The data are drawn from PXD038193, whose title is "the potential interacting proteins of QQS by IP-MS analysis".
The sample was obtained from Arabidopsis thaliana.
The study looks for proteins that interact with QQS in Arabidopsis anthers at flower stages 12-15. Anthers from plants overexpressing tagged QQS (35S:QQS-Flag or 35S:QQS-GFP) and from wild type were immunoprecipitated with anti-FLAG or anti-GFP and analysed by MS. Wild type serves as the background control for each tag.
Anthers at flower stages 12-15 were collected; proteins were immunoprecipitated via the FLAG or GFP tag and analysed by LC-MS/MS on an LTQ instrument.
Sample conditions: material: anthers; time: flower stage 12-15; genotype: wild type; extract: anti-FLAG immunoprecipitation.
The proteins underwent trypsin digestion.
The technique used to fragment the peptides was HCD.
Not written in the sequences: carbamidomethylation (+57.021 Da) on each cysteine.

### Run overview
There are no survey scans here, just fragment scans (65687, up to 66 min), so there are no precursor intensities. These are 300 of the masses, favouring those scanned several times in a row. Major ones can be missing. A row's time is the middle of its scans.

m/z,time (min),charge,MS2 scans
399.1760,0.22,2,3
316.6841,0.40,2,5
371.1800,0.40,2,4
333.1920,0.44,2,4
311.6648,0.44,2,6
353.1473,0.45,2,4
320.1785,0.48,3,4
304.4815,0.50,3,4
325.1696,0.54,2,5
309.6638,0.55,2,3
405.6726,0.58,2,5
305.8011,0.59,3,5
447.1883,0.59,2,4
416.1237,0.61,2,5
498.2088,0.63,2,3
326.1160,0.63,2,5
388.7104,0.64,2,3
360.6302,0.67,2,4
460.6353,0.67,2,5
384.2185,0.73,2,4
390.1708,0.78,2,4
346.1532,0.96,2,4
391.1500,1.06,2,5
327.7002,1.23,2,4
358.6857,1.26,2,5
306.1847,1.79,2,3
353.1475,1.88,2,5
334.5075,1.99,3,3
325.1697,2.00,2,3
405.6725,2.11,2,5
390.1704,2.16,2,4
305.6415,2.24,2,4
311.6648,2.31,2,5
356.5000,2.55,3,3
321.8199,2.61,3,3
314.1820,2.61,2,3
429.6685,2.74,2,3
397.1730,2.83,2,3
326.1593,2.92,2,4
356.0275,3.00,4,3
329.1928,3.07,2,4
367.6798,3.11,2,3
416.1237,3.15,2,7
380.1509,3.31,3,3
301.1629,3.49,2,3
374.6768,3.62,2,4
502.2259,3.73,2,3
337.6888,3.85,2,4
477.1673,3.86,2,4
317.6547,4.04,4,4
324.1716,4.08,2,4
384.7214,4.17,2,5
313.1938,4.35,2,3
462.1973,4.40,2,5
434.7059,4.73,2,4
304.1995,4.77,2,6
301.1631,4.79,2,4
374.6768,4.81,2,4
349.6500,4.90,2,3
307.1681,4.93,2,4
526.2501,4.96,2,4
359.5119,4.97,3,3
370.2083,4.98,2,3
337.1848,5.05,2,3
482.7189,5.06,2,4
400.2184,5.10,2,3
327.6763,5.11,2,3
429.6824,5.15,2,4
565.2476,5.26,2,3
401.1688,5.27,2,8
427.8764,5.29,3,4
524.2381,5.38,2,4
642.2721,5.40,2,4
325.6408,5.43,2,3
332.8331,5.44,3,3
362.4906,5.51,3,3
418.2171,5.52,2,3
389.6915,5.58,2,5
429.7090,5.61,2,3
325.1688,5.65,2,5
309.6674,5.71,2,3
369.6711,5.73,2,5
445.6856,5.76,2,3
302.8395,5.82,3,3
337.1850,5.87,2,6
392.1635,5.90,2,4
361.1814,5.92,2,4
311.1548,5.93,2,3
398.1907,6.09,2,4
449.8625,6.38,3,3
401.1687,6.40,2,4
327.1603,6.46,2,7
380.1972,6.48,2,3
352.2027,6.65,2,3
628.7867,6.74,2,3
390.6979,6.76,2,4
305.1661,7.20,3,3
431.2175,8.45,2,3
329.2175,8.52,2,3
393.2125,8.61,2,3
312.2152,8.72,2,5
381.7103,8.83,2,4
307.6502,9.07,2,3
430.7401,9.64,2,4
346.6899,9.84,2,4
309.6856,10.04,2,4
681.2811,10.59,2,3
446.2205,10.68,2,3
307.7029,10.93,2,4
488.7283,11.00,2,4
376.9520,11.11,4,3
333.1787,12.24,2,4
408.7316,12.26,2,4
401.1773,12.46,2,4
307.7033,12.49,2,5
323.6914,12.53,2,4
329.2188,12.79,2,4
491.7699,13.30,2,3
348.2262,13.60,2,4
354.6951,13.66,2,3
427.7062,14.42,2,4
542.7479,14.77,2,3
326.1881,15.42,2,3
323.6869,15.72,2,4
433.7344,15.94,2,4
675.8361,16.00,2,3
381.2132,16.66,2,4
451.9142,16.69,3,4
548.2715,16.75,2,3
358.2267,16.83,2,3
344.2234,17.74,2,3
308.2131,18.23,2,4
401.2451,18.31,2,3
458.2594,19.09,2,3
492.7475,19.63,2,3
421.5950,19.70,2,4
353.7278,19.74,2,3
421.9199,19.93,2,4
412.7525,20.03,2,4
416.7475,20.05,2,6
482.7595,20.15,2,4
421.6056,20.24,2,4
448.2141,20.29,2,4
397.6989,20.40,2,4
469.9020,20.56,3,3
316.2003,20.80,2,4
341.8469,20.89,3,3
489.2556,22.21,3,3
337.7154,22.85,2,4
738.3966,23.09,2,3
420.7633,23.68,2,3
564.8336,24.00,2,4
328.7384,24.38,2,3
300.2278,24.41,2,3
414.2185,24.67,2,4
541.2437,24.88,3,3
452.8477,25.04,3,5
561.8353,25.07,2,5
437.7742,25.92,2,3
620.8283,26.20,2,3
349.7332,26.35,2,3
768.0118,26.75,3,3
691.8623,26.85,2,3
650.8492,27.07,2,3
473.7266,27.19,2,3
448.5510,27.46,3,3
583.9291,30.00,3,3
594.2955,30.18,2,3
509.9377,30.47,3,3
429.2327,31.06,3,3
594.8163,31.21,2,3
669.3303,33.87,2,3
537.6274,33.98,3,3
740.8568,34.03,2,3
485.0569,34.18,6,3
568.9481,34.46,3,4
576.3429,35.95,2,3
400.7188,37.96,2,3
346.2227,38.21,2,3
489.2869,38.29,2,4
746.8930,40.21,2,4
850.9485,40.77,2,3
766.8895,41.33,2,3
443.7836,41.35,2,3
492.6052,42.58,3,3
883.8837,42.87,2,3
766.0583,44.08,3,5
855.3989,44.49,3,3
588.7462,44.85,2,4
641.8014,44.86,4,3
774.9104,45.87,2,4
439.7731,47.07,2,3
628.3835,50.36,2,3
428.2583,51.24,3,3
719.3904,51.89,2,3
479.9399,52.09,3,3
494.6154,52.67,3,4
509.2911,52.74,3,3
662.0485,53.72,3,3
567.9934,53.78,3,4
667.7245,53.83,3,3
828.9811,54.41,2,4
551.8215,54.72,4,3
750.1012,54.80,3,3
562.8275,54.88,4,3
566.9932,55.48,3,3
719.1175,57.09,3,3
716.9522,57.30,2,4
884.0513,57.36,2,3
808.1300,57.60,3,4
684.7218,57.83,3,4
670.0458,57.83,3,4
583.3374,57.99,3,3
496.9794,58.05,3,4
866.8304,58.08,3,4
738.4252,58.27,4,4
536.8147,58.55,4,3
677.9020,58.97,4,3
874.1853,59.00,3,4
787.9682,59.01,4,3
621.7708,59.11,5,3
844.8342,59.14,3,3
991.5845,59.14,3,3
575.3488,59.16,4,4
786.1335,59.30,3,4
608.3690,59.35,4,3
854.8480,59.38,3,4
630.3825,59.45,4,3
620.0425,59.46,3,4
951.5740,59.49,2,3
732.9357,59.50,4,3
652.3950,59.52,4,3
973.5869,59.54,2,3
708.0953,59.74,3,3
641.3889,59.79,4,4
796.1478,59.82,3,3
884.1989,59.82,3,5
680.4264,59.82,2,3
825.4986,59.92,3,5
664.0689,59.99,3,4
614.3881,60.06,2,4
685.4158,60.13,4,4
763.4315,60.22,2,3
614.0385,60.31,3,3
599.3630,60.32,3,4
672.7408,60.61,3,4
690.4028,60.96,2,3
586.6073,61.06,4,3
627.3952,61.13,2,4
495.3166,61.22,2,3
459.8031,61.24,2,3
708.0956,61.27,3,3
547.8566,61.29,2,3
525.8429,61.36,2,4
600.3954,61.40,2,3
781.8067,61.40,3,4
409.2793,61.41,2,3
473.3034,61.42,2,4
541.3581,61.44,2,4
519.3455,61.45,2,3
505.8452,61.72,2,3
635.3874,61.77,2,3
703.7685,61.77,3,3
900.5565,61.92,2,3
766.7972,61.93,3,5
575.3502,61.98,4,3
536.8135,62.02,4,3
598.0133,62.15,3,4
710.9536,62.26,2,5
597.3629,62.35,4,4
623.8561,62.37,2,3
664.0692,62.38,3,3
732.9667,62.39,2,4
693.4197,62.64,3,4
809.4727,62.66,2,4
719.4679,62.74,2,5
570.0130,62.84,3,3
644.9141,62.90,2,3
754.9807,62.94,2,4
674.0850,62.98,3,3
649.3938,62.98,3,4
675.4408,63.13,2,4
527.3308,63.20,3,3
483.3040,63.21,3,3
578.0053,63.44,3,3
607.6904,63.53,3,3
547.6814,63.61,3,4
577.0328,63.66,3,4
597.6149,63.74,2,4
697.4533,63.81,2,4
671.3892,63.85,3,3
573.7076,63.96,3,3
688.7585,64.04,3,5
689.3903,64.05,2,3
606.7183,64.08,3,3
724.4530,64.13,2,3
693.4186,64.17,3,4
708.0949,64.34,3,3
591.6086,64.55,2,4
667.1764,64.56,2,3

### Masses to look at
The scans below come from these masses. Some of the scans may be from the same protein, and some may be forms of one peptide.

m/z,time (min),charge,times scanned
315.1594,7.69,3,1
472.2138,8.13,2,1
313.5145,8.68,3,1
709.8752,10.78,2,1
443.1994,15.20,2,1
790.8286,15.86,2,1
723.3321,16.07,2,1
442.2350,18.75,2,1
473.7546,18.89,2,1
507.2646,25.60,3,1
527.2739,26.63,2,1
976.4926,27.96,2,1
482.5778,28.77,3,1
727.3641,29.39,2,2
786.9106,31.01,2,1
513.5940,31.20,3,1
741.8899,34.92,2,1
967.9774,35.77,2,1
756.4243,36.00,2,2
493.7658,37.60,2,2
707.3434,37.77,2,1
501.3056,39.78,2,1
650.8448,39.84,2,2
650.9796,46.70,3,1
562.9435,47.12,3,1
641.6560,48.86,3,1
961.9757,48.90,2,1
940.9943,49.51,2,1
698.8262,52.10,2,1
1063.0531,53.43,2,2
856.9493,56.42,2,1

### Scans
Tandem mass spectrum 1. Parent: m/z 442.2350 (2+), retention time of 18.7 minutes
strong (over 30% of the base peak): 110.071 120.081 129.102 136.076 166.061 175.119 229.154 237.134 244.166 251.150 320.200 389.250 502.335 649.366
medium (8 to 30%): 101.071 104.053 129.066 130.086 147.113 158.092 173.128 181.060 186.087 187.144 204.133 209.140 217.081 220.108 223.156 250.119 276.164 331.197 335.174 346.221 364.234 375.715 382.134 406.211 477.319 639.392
Plausible peptides:
- DEHLLTR (near certain)
Protein: Elongation factor 1-delta 1 (At1g30230, P48006) (or a close relative)
Fragment annotation:
ion	m/z
immonium H	110.071
y5^2	320.200
y4	502.335
y3	389.250
y1	175.119
b3	382.134
y5	639.392
a2	217.081
int. HLL	364.234
y2	276.164
y6-H2O^2	375.715
y1-NH3	158.092

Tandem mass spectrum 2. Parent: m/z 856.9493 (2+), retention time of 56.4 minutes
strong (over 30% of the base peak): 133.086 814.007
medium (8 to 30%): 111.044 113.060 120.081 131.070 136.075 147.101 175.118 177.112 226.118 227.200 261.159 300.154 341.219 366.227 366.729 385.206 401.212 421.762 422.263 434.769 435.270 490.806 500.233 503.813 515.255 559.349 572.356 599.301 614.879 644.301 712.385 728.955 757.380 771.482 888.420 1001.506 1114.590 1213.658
Plausible peptides:
- DAIEAVLLMIENPER (near certain)
Protein: UDP-D-apiose/UDP-D-xylose synthase 1 (AXS1, Q9ZUY6) (or a close relative)
Fragment annotation:
ion	m/z
y7	888.420
y8	1001.506
y9	1114.590
y4	515.255
y6	757.380
b6	599.301
b5	500.233
b3	300.154
y5	644.301
int. AIEA	385.206
y3	401.212
y1	175.118
b7	712.385
y10	1213.658

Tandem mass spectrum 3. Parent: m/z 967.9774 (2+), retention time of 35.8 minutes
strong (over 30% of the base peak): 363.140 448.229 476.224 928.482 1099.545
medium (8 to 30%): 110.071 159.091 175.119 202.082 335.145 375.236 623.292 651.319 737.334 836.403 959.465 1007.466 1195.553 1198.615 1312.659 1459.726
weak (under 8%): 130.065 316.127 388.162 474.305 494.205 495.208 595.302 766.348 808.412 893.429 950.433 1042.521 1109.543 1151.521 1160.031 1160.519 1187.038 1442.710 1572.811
Plausible peptides:
- AN[-17.0265]GHIFNVGNPNNEVTVR (likely)
Protein: UDP-D-apiose/UDP-D-xylose synthase 1 (AXS1, Q9ZUY6) (or a close relative), if the peptide is right
Fragment annotation:
ion	m/z
b4	363.140
b5	476.224
a5	448.229
y10	1099.545
y8	928.482
y13	1459.726
a4	335.145
b7	737.334
b6	623.292
b8	836.403
y12	1312.659
y11	1198.615
y1	175.119
prec-NH3^2	959.465
immonium H	110.071
b10	1007.466
y3	375.236
y9	1042.521
y4	474.305
y14	1572.811
b9	893.429
y13-NH3	1442.710
a8	808.412

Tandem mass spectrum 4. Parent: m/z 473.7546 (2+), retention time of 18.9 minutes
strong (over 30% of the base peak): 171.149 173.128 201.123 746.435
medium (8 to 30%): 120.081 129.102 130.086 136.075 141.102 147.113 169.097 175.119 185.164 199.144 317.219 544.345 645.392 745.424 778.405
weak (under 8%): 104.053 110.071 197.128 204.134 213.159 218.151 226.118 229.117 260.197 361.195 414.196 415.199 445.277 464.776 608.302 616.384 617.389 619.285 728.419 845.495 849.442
Plausible peptides:
- PAGIAFNEK (near certain)
Protein: Protein STRICTOSIDINE SYNTHASE-LIKE 12 (SSL12, P94111)
Fragment annotation:
ion	m/z
y1	147.113
y1-H2O	129.102
a2	141.102
immonium F	120.081
y1-NH3	130.086
b2	169.097
y7	778.405
b3	226.118
y5	608.302
y8	849.442
y6^2	361.195

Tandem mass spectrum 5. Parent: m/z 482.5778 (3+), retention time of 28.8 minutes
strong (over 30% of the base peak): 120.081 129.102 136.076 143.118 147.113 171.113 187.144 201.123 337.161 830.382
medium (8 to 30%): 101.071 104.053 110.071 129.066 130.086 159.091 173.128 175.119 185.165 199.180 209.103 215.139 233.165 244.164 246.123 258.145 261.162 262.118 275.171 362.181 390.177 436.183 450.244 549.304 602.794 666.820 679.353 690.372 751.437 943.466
Plausible peptides:
- IGAGGFIGSHLCEK (near certain)
Protein: UDP-D-apiose/UDP-D-xylose synthase 1 (AXS1, Q9ZUY6) (or a close relative)
Fragment annotation:
ion	m/z
immonium F	120.081
y7	830.382
b2	171.113
y1-H2O	129.102
a2	143.118
y1	147.113
immonium H	110.071
y8	943.466
y1-NH3	130.086
y11^2	602.794
y2-H2O	258.145
y3	436.183
y13^2	666.820
int. GGF	262.118

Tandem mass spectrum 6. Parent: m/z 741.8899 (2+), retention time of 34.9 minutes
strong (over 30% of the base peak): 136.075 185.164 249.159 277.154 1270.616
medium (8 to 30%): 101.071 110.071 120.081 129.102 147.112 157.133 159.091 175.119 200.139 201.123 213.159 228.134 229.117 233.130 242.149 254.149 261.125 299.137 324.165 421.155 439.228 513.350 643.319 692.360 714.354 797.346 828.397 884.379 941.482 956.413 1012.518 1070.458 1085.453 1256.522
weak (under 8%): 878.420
Plausible peptides:
- VLGGGSALNAGFYTR (near certain)
Protein: Glucose-methanol-choline oxidoreductase N-terminal domain-containing protein (At1g12570, A0A178W4G2)
Fragment annotation:
ion	m/z
immonium Y	136.075
a2	185.164
y13	1270.616
y7	828.397
b2	213.159
y1	175.119
y8	941.482
y5	643.319
immonium F	120.081
y6	714.354
y9	1012.518
int. LN	228.134
y3	439.228
int. LN-CO	200.139
Probably co-isolated: VEGEWSFEENMK, 2+, precursor 742.82. Ions: y1 147.112, b2 229.117, y6 797.346, y7 884.379, y8 1070.458, y10 1256.522

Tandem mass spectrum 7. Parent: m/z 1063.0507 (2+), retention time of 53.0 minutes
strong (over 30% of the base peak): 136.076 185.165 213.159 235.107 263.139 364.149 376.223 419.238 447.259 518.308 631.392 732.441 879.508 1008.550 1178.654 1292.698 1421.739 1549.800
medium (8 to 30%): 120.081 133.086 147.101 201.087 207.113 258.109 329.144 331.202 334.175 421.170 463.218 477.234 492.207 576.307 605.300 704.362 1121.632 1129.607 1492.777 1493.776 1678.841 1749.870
Plausible peptides:
- LVYAEGAENGLEFTIVRPF (near certain)
Protein: UDP-D-apiose/UDP-D-xylose synthase 1 (AXS1, Q9ZUY6) (or a close relative)
Fragment annotation:
ion	m/z
b2	213.159
immonium Y	136.076
y3	419.238
b3	376.223
a2	185.165
y8	1008.550
y14	1549.800
int. YA	235.107
y2	263.139
y4	518.308
y10	1178.654
y7	879.508
y11	1292.698
int. YAE	364.149
y5	631.392
y6	732.441
y12	1421.739
b4	447.259
int. YA-CO	207.113
y15	1678.841
int. AEG	258.109
y9	1121.632
y13 13C	1493.776
y13	1492.777
int. AE	201.087
immonium F	120.081
int. VYA	334.175
b5	576.307
int. VYAE	463.218
b7	704.362
int. YAEG	421.170
y16	1749.870
int. AEGA	329.144

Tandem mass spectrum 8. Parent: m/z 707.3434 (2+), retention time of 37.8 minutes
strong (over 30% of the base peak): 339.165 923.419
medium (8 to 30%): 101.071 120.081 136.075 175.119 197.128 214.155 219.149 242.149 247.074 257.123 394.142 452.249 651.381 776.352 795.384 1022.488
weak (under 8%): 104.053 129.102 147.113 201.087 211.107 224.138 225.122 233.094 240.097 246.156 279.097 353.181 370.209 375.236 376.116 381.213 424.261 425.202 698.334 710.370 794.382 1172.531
Plausible peptides:
- QLAEMMTEVYAK (very likely)
Protein: UDP-D-apiose/UDP-D-xylose synthase 1 (AXS1, Q9ZUY6) (or a close relative)
Fragment annotation:
ion	m/z
immonium Y	136.075
b2	242.149
a2	214.155
a1	101.071
immonium M	104.053
y3	381.213
prec-H2O^2	698.334
b2-H2O	224.138
b2-NH3	225.122
y1-H2O	129.102
b4-NH3	425.202
y1	147.113
y6	710.370
y10	1172.531

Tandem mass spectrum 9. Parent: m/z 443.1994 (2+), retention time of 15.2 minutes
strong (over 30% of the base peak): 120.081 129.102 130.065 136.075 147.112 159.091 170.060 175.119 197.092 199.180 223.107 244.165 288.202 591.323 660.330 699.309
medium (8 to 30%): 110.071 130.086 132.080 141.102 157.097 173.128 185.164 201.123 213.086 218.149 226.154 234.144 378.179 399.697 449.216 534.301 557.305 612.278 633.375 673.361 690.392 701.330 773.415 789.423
Plausible peptides:
- WSYACAK (near certain)
Protein: UDP-D-apiose/UDP-D-xylose synthase 1 (AXS1, Q9ZUY6) (or a close relative)
Fragment annotation:
ion	m/z
y1-H2O	129.102
immonium W	159.091
immonium Y	136.075
y1	147.112
y6	699.309
y4	449.216
y1-NH3	130.086
y3	378.179
y2	218.149
y5	612.278
y2-NH3	201.123

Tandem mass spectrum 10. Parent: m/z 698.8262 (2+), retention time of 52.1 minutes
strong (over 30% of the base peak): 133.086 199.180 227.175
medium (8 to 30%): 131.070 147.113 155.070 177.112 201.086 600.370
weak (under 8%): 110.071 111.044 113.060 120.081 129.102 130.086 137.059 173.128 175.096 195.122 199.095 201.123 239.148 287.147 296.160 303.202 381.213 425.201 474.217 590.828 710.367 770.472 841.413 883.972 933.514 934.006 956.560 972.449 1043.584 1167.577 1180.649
Relative to scan 8, the neutral mass is about 17.03 Da lighter. The peaks in common include scan 8's y1, y3 and y6.
Plausible peptides:
- [-17.0265]-QLAEMMTEVYAK (very likely)
Protein: UDP-D-apiose/UDP-D-xylose synthase 1 (AXS1, Q9ZUY6) (or a close relative)
Fragment annotation:
ion	m/z
y1	147.113
b4	425.201
y6	710.367
y3	381.213
y7	841.413
y1-H2O	129.102
b3	296.160
y2-NH3	201.123
y8	972.449
y1-NH3	130.086

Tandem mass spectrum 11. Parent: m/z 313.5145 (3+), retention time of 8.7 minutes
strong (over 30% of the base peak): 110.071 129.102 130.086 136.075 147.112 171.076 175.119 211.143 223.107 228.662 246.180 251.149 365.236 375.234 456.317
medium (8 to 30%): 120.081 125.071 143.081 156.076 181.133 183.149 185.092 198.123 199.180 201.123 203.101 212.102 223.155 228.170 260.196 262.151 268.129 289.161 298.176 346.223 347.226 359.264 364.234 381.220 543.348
Plausible peptides:
- LLTETPHK (toss-up)
- KMTSMIVK as its M+1 isotope (long shot)
Another sequence also explains some of the peaks.
Protein: UDP-D-apiose/UDP-D-xylose synthase 1 (AXS1, Q9ZUY6), if the peptide is right
Fragment annotation for the leading candidate:
ion	m/z
y1-H2O	129.102
y1	147.112
immonium H	110.071
y1-NH3	130.086
a2	199.180
y3	381.220

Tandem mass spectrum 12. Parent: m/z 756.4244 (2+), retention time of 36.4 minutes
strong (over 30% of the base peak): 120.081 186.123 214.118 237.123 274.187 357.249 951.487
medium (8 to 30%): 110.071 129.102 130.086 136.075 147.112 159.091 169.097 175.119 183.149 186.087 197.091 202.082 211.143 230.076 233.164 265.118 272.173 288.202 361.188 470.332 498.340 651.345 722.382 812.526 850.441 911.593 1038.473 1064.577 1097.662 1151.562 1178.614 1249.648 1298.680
Plausible peptides:
- VNSNGEVLQTIPLK (near certain)
Protein: Protein STRICTOSIDINE SYNTHASE-LIKE 12 (SSL12, P94111)
Fragment annotation:
ion	m/z
y3	357.249
b2	214.118
a2	186.123
y1	147.112
y1-H2O	129.102
y7	812.526
y8	911.593
b2-NH3	197.091
y1-NH3	130.086
y10	1097.662
y4	470.332
Probably co-isolated: TYANLTQAYVDVR, 2+, precursor 757.39. Ions: y1 175.119, b2 265.118, y2 274.187, y5 651.345, y6 722.382, y7 850.441, y8 951.487, y9 1064.577, y10 1178.614, y11 1249.648

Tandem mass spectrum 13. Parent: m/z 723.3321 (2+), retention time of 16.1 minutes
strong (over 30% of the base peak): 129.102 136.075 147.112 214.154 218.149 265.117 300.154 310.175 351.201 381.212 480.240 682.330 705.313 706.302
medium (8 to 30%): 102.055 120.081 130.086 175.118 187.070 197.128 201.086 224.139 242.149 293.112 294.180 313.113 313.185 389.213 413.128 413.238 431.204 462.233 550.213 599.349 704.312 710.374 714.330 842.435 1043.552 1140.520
Compared with scan 8, this peptide measures about 31.98 Da heavier. Recurring here: that scan's b2, y1, y3 and y6.
Plausible peptides:
- QLAEM[+15.9949]M[+15.9949]TEVYAK (very likely)
Protein: UDP-D-apiose/UDP-D-xylose synthase 1 (AXS1, Q9ZUY6) (or a close relative)
Fragment annotation:
ion	m/z
immonium Y	136.075
y1	147.112
a2	214.154
y1-H2O	129.102
y3	381.212
y2	218.149
prec-H2O^2	714.330
b2	242.149
y1-NH3	130.086
y10-CH4SO	1140.520
immonium E	102.055
b3	313.185
y6	710.374
b2-H2O	224.139

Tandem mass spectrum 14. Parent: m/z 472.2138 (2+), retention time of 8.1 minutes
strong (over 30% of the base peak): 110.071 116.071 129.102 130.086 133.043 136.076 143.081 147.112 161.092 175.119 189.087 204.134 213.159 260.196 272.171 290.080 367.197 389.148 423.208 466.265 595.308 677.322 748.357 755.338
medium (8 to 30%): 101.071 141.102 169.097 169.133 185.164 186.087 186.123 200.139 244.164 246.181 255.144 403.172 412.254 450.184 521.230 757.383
Plausible peptides:
- STCEVYGK (near certain)
Protein: UDP-D-apiose/UDP-D-xylose synthase 1 (AXS1, Q9ZUY6) (or a close relative)
Fragment annotation:
ion	m/z
y1	147.112
y1-H2O	129.102
y3	367.197
a2	161.092
y6	755.338
immonium Y	136.076
immonium C(cam)	133.043
y2	204.134
int. CEV	389.148
b2	189.087
y1-NH3	130.086
y5	595.308
y4	466.265
y2-H2O	186.123

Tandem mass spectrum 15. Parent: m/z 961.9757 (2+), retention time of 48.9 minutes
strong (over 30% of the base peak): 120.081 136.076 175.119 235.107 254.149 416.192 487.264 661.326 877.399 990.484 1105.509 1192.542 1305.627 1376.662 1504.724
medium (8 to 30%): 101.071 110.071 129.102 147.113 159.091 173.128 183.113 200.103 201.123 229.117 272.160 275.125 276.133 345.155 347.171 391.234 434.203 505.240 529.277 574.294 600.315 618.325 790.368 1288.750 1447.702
Plausible peptides:
- LSAFGAALSDLSESSPSQR (near certain)
Protein: Glucose-methanol-choline oxidoreductase N-terminal domain-containing protein (At1g12570, A0A178W4G2)
Fragment annotation:
ion	m/z
y11	1192.542
y12	1305.627
y8	877.399
b3-H2O	254.149
y4	487.264
y13	1376.662
immonium F	120.081
y1	175.119
y9	990.484
y6	661.326
y10	1105.509
y15	1504.724
b2	201.123
y5	574.294
b7	618.325
b7-H2O	600.315
int. AFG	276.133
y7	790.368
b2-H2O	183.113
b3	272.160
immonium Q	101.071
int. AFGA	347.171
a2	173.128
b6-H2O	529.277
int. DL	229.117
y14	1447.702
int. GAA	200.103

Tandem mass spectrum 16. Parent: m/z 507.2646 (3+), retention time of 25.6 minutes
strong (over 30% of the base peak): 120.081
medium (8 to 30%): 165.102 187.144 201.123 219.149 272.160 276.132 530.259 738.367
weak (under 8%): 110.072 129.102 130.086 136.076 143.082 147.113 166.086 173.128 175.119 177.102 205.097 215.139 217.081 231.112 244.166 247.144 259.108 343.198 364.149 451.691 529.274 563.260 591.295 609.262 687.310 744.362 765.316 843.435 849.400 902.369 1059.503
Plausible peptides:
- VFTLSEVSQHSSAK (very likely)
Protein: Cytochrome B5 isoform D (CYTB5-D, Q9ZWT2)
Fragment annotation:
ion	m/z
immonium F	120.081
int. TL-CO	187.144
a2	219.149
y2-NH3	201.123
y10^2	530.259
y1-H2O	129.102
y1	147.113
y7	744.362
y10	1059.503
int. TL	215.139
b2	247.144
immonium H	110.072
int. SE	217.081
y5	529.274
y1-NH3	130.086
y8	843.435

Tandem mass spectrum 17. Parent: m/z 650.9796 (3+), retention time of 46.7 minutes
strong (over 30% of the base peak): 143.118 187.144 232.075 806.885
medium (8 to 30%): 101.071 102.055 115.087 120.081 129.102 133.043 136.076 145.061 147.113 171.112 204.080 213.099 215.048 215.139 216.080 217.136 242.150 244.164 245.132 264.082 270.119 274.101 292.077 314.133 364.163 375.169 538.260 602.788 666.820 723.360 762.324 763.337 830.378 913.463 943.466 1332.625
Relative to scan 5, this peptide measures about 505.21 Da heavier. The peaks in common include that scan's y1, y7, y8, y11^2 and y13^2.
Plausible peptides:
- TICMIGAGGFIGSHLCEK (very likely)
Protein: UDP-D-apiose/UDP-D-xylose synthase 1 (AXS1, Q9ZUY6) (or a close relative)
Fragment annotation:
ion	m/z
a2	187.144
y7	830.378
immonium F	120.081
immonium C(cam)	133.043
b2	215.139
y13^2	666.820
y1	147.113
int. IGA	242.150
b3	375.169
y1-H2O	129.102
immonium E	102.055
y14^2	723.360
y8	943.466
y13	1332.625
y11^2	602.788

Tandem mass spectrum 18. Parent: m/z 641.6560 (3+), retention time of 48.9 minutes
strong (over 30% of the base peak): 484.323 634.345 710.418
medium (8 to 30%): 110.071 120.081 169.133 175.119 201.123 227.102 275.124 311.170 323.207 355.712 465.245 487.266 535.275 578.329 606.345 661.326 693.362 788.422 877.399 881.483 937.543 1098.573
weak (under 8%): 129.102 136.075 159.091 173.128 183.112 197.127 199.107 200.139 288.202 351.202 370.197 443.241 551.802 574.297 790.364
Same neutral mass as scan 15, in a different charge state and at about the same time. Shared peaks include scan 15's b2, y1, y4, y5, y6, y7 and y8.
Plausible peptides:
- LSAFGAALSDLSESSPSQR (very likely)
Protein: Glucose-methanol-choline oxidoreductase N-terminal domain-containing protein (At1g12570, A0A178W4G2)
Fragment annotation:
ion	m/z
immonium F	120.081
y6	661.326
y1	175.119
y4	487.266
b2	201.123
y8	877.399
y5	574.297
a2	173.128
b2-H2O	183.112
y7	790.364
Probably co-isolated: HHLFVPGPVNIPEPVIR, 3+, precursor 641.03. Ions: b2 275.124, y2 288.202, y4 484.323, b4 535.275, b5 634.345, y6 710.418, b7 788.422, y8 937.543

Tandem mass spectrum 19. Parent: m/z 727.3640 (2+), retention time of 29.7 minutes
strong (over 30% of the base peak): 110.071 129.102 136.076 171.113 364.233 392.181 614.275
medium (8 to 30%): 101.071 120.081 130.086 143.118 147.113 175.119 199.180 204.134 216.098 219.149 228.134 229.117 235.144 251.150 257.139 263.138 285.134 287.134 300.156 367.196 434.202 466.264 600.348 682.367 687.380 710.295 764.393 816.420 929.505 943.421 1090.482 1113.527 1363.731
Against scan 14, this peptide measures about 510.30 Da heavier. Recurring here: that scan's y1, y2, y3 and y4.
Plausible peptides:
- LIHFSTCEVYGK (near certain)
Protein: UDP-D-apiose/UDP-D-xylose synthase 1 (AXS1, Q9ZUY6) (or a close relative)
Fragment annotation:
ion	m/z
immonium H	110.071
immonium Y	136.076
int. EVY	392.181
y10^2	614.275
b3	364.233
y1-H2O	129.102
y2	204.134
immonium F	120.081
y3	367.196
y8	943.421
y9	1090.482
y1	147.113
int. HF	285.134
int. VY-CO	235.144
a2	199.180
int. VY	263.138
int. EV	229.117
y1-NH3	130.086
int. HF-CO	257.139
y4	466.264
int. IH	251.150

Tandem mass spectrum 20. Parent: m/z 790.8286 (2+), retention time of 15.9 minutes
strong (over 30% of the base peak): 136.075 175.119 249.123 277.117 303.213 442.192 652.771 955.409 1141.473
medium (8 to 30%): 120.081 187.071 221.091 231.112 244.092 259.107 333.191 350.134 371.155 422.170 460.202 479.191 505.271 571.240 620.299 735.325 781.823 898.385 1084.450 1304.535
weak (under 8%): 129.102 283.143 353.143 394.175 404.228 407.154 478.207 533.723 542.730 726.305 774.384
Plausible peptides:
- EFYGEGYDDSDKR (near certain)
Protein: UDP-D-apiose/UDP-D-xylose synthase 1 (AXS1, Q9ZUY6) (or a close relative)
Fragment annotation:
ion	m/z
immonium Y	136.075
y2	303.213
a2	249.123
y8	955.409
b2	277.117
y10	1141.473
y11^2	652.771
y1	175.119
y6	735.325
y11	1304.535
prec-H2O^2	781.823
b3-H2O	422.170
y10^2	571.240
y5	620.299
y4	505.271
b2-H2O	259.107
int. YGE	350.134
y7	898.385
b4-H2O	479.191
int. YG	221.091
y9	1084.450
int. GE	187.071
immonium F	120.081
int. GEG	244.092
y9-H2O^2	533.723
y8^2	478.207
int. YGEG	407.154
y12^2	726.305
y9^2	542.730

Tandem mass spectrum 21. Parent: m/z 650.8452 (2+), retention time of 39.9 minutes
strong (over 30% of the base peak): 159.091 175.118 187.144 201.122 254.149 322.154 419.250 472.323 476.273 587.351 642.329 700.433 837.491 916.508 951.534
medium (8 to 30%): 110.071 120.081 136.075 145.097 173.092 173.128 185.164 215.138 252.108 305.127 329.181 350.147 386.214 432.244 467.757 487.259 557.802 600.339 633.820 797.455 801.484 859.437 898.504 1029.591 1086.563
Plausible peptides:
- WYNHIDALLR (near certain)
Protein: Elongation factor 1-delta 1 (At1g30230, P48006)
Fragment annotation:
ion	m/z
prec-NH3^2	642.329
y5	587.351
y6	700.433
a2	322.154
immonium W	159.091
y1	175.118
y8	951.534
y4	472.323
y7	837.491
y8^2	476.273
y7^2	419.250
y9^2	557.802
immonium H	110.071
b2	350.147
immonium Y	136.075
int. NH	252.108
y8-NH3^2	467.757

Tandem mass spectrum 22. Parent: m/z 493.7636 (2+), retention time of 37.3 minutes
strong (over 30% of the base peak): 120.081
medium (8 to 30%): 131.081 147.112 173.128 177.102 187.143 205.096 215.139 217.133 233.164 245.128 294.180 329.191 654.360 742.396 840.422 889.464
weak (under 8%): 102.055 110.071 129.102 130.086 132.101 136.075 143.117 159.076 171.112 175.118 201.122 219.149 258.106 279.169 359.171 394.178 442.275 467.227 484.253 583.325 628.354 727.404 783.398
Plausible peptides:
- PFNWIGPR (near certain)
Protein: UDP-D-apiose/UDP-D-xylose synthase 1 (AXS1, Q9ZUY6) (or a close relative)
Fragment annotation:
ion	m/z
immonium F	120.081
a2	217.133
y6	742.396
y7	889.464
y3	329.191
b2	245.128
y4	442.275
int. IG	171.112
b3	359.171
y5	628.354
int. IG-CO	143.117
y1	175.118

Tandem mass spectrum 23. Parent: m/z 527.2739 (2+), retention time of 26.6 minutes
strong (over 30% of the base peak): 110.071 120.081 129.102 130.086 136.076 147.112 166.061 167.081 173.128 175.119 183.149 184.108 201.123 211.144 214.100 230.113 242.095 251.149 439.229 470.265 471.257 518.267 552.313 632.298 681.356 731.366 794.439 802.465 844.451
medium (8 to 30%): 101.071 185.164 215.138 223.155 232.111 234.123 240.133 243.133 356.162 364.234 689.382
Plausible peptides:
- QMIEIYTR (near certain)
Protein: Proline--tRNA ligase, chloroplastic/mitochondrial (OVA6, Q9FYR6)
Fragment annotation:
ion	m/z
y5	681.356
y6	794.439
y1	175.119
prec-H2O^2	518.267
y4	552.313
y3	439.229
immonium Y	136.076
b2-H2O	242.095
a1	101.071
a2	232.111
b3-NH3	356.162

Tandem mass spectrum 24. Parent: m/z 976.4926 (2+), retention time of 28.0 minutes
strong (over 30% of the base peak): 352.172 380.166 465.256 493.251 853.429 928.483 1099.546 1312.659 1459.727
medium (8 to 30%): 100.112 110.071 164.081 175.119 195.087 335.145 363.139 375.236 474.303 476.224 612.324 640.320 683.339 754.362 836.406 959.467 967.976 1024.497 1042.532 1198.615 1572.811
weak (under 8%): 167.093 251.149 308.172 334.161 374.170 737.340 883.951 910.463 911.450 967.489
Plausible peptides:
- ANGHIFNVGNPNNEVTVR (near certain)
Protein: UDP-D-apiose/UDP-D-xylose synthase 1 (AXS1, Q9ZUY6) (or a close relative)
Fragment annotation:
ion	m/z
b4	380.166
y10	1099.546
b5	493.251
y13	1459.727
y8	928.483
a5	465.256
a4	352.172
y12	1312.659
b8	853.429
prec-NH3^2	967.976
y1	175.119
b6	640.320
y11	1198.615
b7	754.362
y14	1572.811
y3	375.236
immonium H	110.071
b10	1024.497
y9	1042.532
y4	474.303
b5-NH3	476.224
b8-NH3	836.406
int. GH	195.087
a6	612.324
b4-NH3	363.139
y8-NH3	911.450
int. GH-CO	167.093
prec-H2O^2	967.489
int. HI	251.149
y16^2	883.951
b7-NH3	737.340
int. GHI	308.172

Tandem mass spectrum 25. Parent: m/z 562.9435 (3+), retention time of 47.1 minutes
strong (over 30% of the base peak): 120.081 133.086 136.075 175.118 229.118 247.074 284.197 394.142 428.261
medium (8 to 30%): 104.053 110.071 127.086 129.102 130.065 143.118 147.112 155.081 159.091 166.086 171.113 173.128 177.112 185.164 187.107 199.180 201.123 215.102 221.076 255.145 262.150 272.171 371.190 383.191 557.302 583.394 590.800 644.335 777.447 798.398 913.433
Plausible peptides:
- MDFIPGIDGPSEGVPR (near certain)
Protein: UDP-D-apiose/UDP-D-xylose synthase 1 (AXS1, Q9ZUY6) (or a close relative)
Fragment annotation:
ion	m/z
immonium F	120.081
b3	394.142
b2	247.074
y1	175.118
y4	428.261
int. PGID	383.191
y2	272.171
y6	644.335
immonium M	104.053
y9	913.433
y12^2	590.800
y2-NH3	255.145
y5	557.302

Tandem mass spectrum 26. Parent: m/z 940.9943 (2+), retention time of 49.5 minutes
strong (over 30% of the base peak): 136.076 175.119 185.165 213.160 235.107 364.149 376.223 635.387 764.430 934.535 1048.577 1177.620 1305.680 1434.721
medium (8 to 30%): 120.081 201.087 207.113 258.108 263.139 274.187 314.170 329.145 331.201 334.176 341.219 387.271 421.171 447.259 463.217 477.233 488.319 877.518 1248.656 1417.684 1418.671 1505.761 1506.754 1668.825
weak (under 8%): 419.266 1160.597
Compared with scan 7, the neutral mass is about 244.11 Da lighter. Recurring here: that scan's b2, b3 and b4. Shifted by that mass: scan 7's y5 to 387.271 (y3 here), y6 to 488.319 (y4 here), y7 to 635.387 (y5 here), y8 to 764.430 (y6 here), y9 to 877.518 (y7 here).
Plausible peptides:
- LVYAEGAENGLEFTIVR (near certain)
Protein: UDP-D-apiose/UDP-D-xylose synthase 1 (AXS1, Q9ZUY6) (or a close relative)
Fragment annotation:
ion	m/z
b2	213.160
immonium Y	136.076
a2	185.165
y12	1305.680
b3	376.223
int. YA	235.107
y8	934.535
y9	1048.577
y10	1177.620
y1	175.119
y6	764.430
int. YAE	364.149
y5	635.387
y13	1434.721
int. YA-CO	207.113
y2	274.187
y4	488.319
y14 13C	1506.754
y14	1505.761
b4	447.259
y11	1248.656
int. AEG	258.108
y3	387.271
immonium F	120.081
int. AE	201.087
y7	877.518
int. VYA	334.176
int. VY	263.139
y15	1668.825
y13-NH3	1417.684
int. YAEG	421.171
int. AEGA	329.145
int. VYAE	463.217
y10-NH3	1160.597
a4	419.266

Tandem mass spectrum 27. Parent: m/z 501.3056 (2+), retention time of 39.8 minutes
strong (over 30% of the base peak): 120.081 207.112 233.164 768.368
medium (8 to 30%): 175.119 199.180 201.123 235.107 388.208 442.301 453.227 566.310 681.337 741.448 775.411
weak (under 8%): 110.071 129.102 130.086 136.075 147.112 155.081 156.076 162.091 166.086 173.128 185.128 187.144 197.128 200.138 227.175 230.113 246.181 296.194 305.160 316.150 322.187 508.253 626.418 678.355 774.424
Plausible peptides:
- FIDALPVVK (very likely)
Protein: UDP-D-apiose/UDP-D-xylose synthase 1 (AXS1, Q9ZUY6) (or a close relative)
Fragment annotation:
ion	m/z
immonium F	120.081
a2	233.164
y7	741.448
y4	442.301
y1	147.112
y2	246.181
y1-H2O	129.102
y1-NH3	130.086
y6	626.418
int. PVV	296.194

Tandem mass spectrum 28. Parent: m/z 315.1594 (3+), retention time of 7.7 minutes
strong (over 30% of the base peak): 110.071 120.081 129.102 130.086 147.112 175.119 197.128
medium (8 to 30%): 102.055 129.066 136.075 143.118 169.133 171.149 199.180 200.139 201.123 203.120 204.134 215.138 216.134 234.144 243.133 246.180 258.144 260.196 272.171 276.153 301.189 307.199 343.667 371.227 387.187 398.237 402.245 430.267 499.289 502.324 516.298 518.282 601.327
Plausible peptides:
- IGSHLCEK (very likely)
Protein: UDP-D-apiose/UDP-D-xylose synthase 1 (AXS1, Q9ZUY6) (or a close relative)
Fragment annotation:
ion	m/z
y1-H2O	129.102
y1	147.112
y1-NH3	130.086
immonium H	110.071
y5^2	343.667
b3	258.144
y2	276.153
a2	143.118
y6^2	387.187
immonium E	102.055

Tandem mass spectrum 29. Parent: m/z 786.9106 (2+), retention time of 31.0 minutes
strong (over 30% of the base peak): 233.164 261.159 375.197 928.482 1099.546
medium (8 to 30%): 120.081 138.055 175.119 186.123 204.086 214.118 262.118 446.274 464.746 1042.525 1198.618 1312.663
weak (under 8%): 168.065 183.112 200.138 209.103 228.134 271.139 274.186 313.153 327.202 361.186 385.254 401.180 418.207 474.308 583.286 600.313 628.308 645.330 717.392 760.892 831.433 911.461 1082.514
Relative to scan 24, this peptide measures about 379.16 Da lighter. The peaks in common include that scan's y1, y4, y8, y9, y10, y11 and y12. Shifted by that mass: that scan's b6 to 261.159 (b2 here), b7 to 375.197 (b3 here), b10 to 645.330 (b6 here).
Plausible peptides:
- IFNVGNPNNEVTVR (near certain)
Protein: UDP-D-apiose/UDP-D-xylose synthase 1 (AXS1, Q9ZUY6) (or a close relative)
Fragment annotation:
ion	m/z
y8	928.482
y10	1099.546
b3	375.197
a2	233.164
b2	261.159
int. NV-CO	186.123
y9	1042.525
int. FN	262.118
y1	175.119
int. NV	214.118
immonium F	120.081
y11	1198.618
y12	1312.663
y8^2	464.746
int. NVG	271.139
y4	474.308
int. FNV	361.186
b6-NH3	628.308
y7	831.433
y6	717.392
y8-NH3	911.461
int. FNVG	418.207
y2	274.186
b6	645.330
y10-NH3	1082.514

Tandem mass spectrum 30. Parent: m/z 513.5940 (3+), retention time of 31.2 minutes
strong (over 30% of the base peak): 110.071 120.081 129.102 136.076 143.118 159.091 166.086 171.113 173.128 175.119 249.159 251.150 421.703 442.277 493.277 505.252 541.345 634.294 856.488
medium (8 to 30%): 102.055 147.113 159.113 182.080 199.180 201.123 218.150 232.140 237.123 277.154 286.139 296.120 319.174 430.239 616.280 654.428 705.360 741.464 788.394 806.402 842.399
Plausible peptides:
- HLLEPDTVEWSGR (near certain)
Protein: UDP-D-apiose/UDP-D-xylose synthase 1 (AXS1, Q9ZUY6)
Fragment annotation:
ion	m/z
y5	634.294
y4	505.252
b4	493.277
immonium H	110.071
b2	251.150
y1	175.119
immonium W	159.091
y3	319.174
b7-H2O	788.394
y2	232.140
b7	806.402
b6	705.360
y5-H2O	616.280
immonium E	102.055
Probably co-isolated: AVDSLVPIGR, 2+, precursor 513.80. Ions: b2 171.113, b3 286.139, y4 442.277, y5 541.345, y6 654.428, y7 741.464, y8 856.488

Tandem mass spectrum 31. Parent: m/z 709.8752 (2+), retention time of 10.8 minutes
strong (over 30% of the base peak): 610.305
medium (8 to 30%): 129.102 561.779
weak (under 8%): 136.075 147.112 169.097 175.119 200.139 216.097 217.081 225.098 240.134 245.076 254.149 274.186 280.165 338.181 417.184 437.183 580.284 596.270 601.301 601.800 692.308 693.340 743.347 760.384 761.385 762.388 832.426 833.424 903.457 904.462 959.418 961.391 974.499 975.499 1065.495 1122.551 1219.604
Plausible peptides:
- AKPPTSQYVNASR (long shot)
Protein: Elongation factor 1-delta 1 (At1g30230, P48006), if the peptide is right
Fragment annotation:
ion	m/z
y11^2	610.305
y10^2	561.779
y1	175.119
y10	1122.551
y11	1219.604
immonium Y	136.075
b2	200.139
y11-H2O^2 13C	601.800
y11-H2O^2	601.301
int. SQ	216.097
b3-NH3	280.165

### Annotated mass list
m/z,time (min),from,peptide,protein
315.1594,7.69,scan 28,IGSHLCEK,AXS1 (or a close relative)
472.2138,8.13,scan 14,STCEVYGK,AXS1 (or a close relative)
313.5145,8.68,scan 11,LLTETPHK (only a guess),"AXS1, if the peptide is right"
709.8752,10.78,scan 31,AKPPTSQYVNASR (only a guess),"At1g30230, if the peptide is right"
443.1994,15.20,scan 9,WSYACAK,AXS1 (or a close relative)
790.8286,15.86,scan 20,EFYGEGYDDSDKR,AXS1 (or a close relative)
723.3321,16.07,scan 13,QLAEM[+15.9949]M[+15.9949]TEVYAK,AXS1 (or a close relative)
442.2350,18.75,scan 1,DEHLLTR,At1g30230 (or a close relative)
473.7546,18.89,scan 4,PAGIAFNEK,SSL12
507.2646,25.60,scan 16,VFTLSEVSQHSSAK,CYTB5-D
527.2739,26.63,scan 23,QMIEIYTR,OVA6
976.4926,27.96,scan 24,ANGHIFNVGNPNNEVTVR,AXS1 (or a close relative)
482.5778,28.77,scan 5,IGAGGFIGSHLCEK,AXS1 (or a close relative)
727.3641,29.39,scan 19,LIHFSTCEVYGK,AXS1 (or a close relative)
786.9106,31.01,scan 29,IFNVGNPNNEVTVR,AXS1 (or a close relative)
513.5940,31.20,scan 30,HLLEPDTVEWSGR,AXS1
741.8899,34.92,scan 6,VLGGGSALNAGFYTR,Glucose-methanol-choline oxidoreductase N-terminal domain-containing protein (A0A178W4G2)
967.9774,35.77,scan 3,AN[-17.0265]GHIFNVGNPNNEVTVR (uncertain),"AXS1 (or a close relative), if the peptide is right"
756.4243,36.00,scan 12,VNSNGEVLQTIPLK,SSL12
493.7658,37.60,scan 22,PFNWIGPR,AXS1 (or a close relative)
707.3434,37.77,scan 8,QLAEMMTEVYAK,AXS1 (or a close relative)
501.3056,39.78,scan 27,FIDALPVVK,AXS1 (or a close relative)
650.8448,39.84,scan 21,WYNHIDALLR,At1g30230
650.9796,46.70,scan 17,TICMIGAGGFIGSHLCEK,AXS1 (or a close relative)
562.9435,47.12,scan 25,MDFIPGIDGPSEGVPR,AXS1 (or a close relative)
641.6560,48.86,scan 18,LSAFGAALSDLSESSPSQR,Glucose-methanol-choline oxidoreductase N-terminal domain-containing protein (A0A178W4G2)
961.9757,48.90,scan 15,LSAFGAALSDLSESSPSQR,Glucose-methanol-choline oxidoreductase N-terminal domain-containing protein (A0A178W4G2)
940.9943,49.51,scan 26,LVYAEGAENGLEFTIVR,AXS1 (or a close relative)
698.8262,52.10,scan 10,[-17.0265]-QLAEMMTEVYAK,AXS1 (or a close relative)
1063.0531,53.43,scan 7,LVYAEGAENGLEFTIVRPF,AXS1 (or a close relative)
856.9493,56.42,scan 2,DAIEAVLLMIENPER,AXS1 (or a close relative)

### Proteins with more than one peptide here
- Scans 1 and 21: 2 peptides of Elongation factor 1-delta 1 (At1g30230, P48006). These scans cover residues 17-23 and 56-65 of its 231 residues. 1 of the peptides could also come from a close relative. Scan 31 may belong here too.
- Scans 2, 5, 7, 8, 9, 10, 13, 14, 17, 19, 20, 22, 24, 25, 26, 27, 28, 29 and 30: 17 peptides of UDP-D-apiose/UDP-D-xylose synthase 1 (AXS1, Q9ZUY6). These scans cover residues 19-36, 57-69, 117-125, 134-145, 183-189, 195-235, 267-311 and 329-341 of its 389 residues. 16 of the peptides could also come from a close relative. Scans 3 and 11 may belong here too.
- Scans 4 and 12: 2 peptides of Protein STRICTOSIDINE SYNTHASE-LIKE 12 (SSL12, P94111). These scans cover residues 99-107 and 281-294 of its 335 residues.
- Scans 6, 15 and 18: 2 peptides of Glucose-methanol-choline oxidoreductase N-terminal domain-containing protein (At1g12570, A0A178W4G2). These scans cover residues 88-106 and 120-134 of its 572 residues.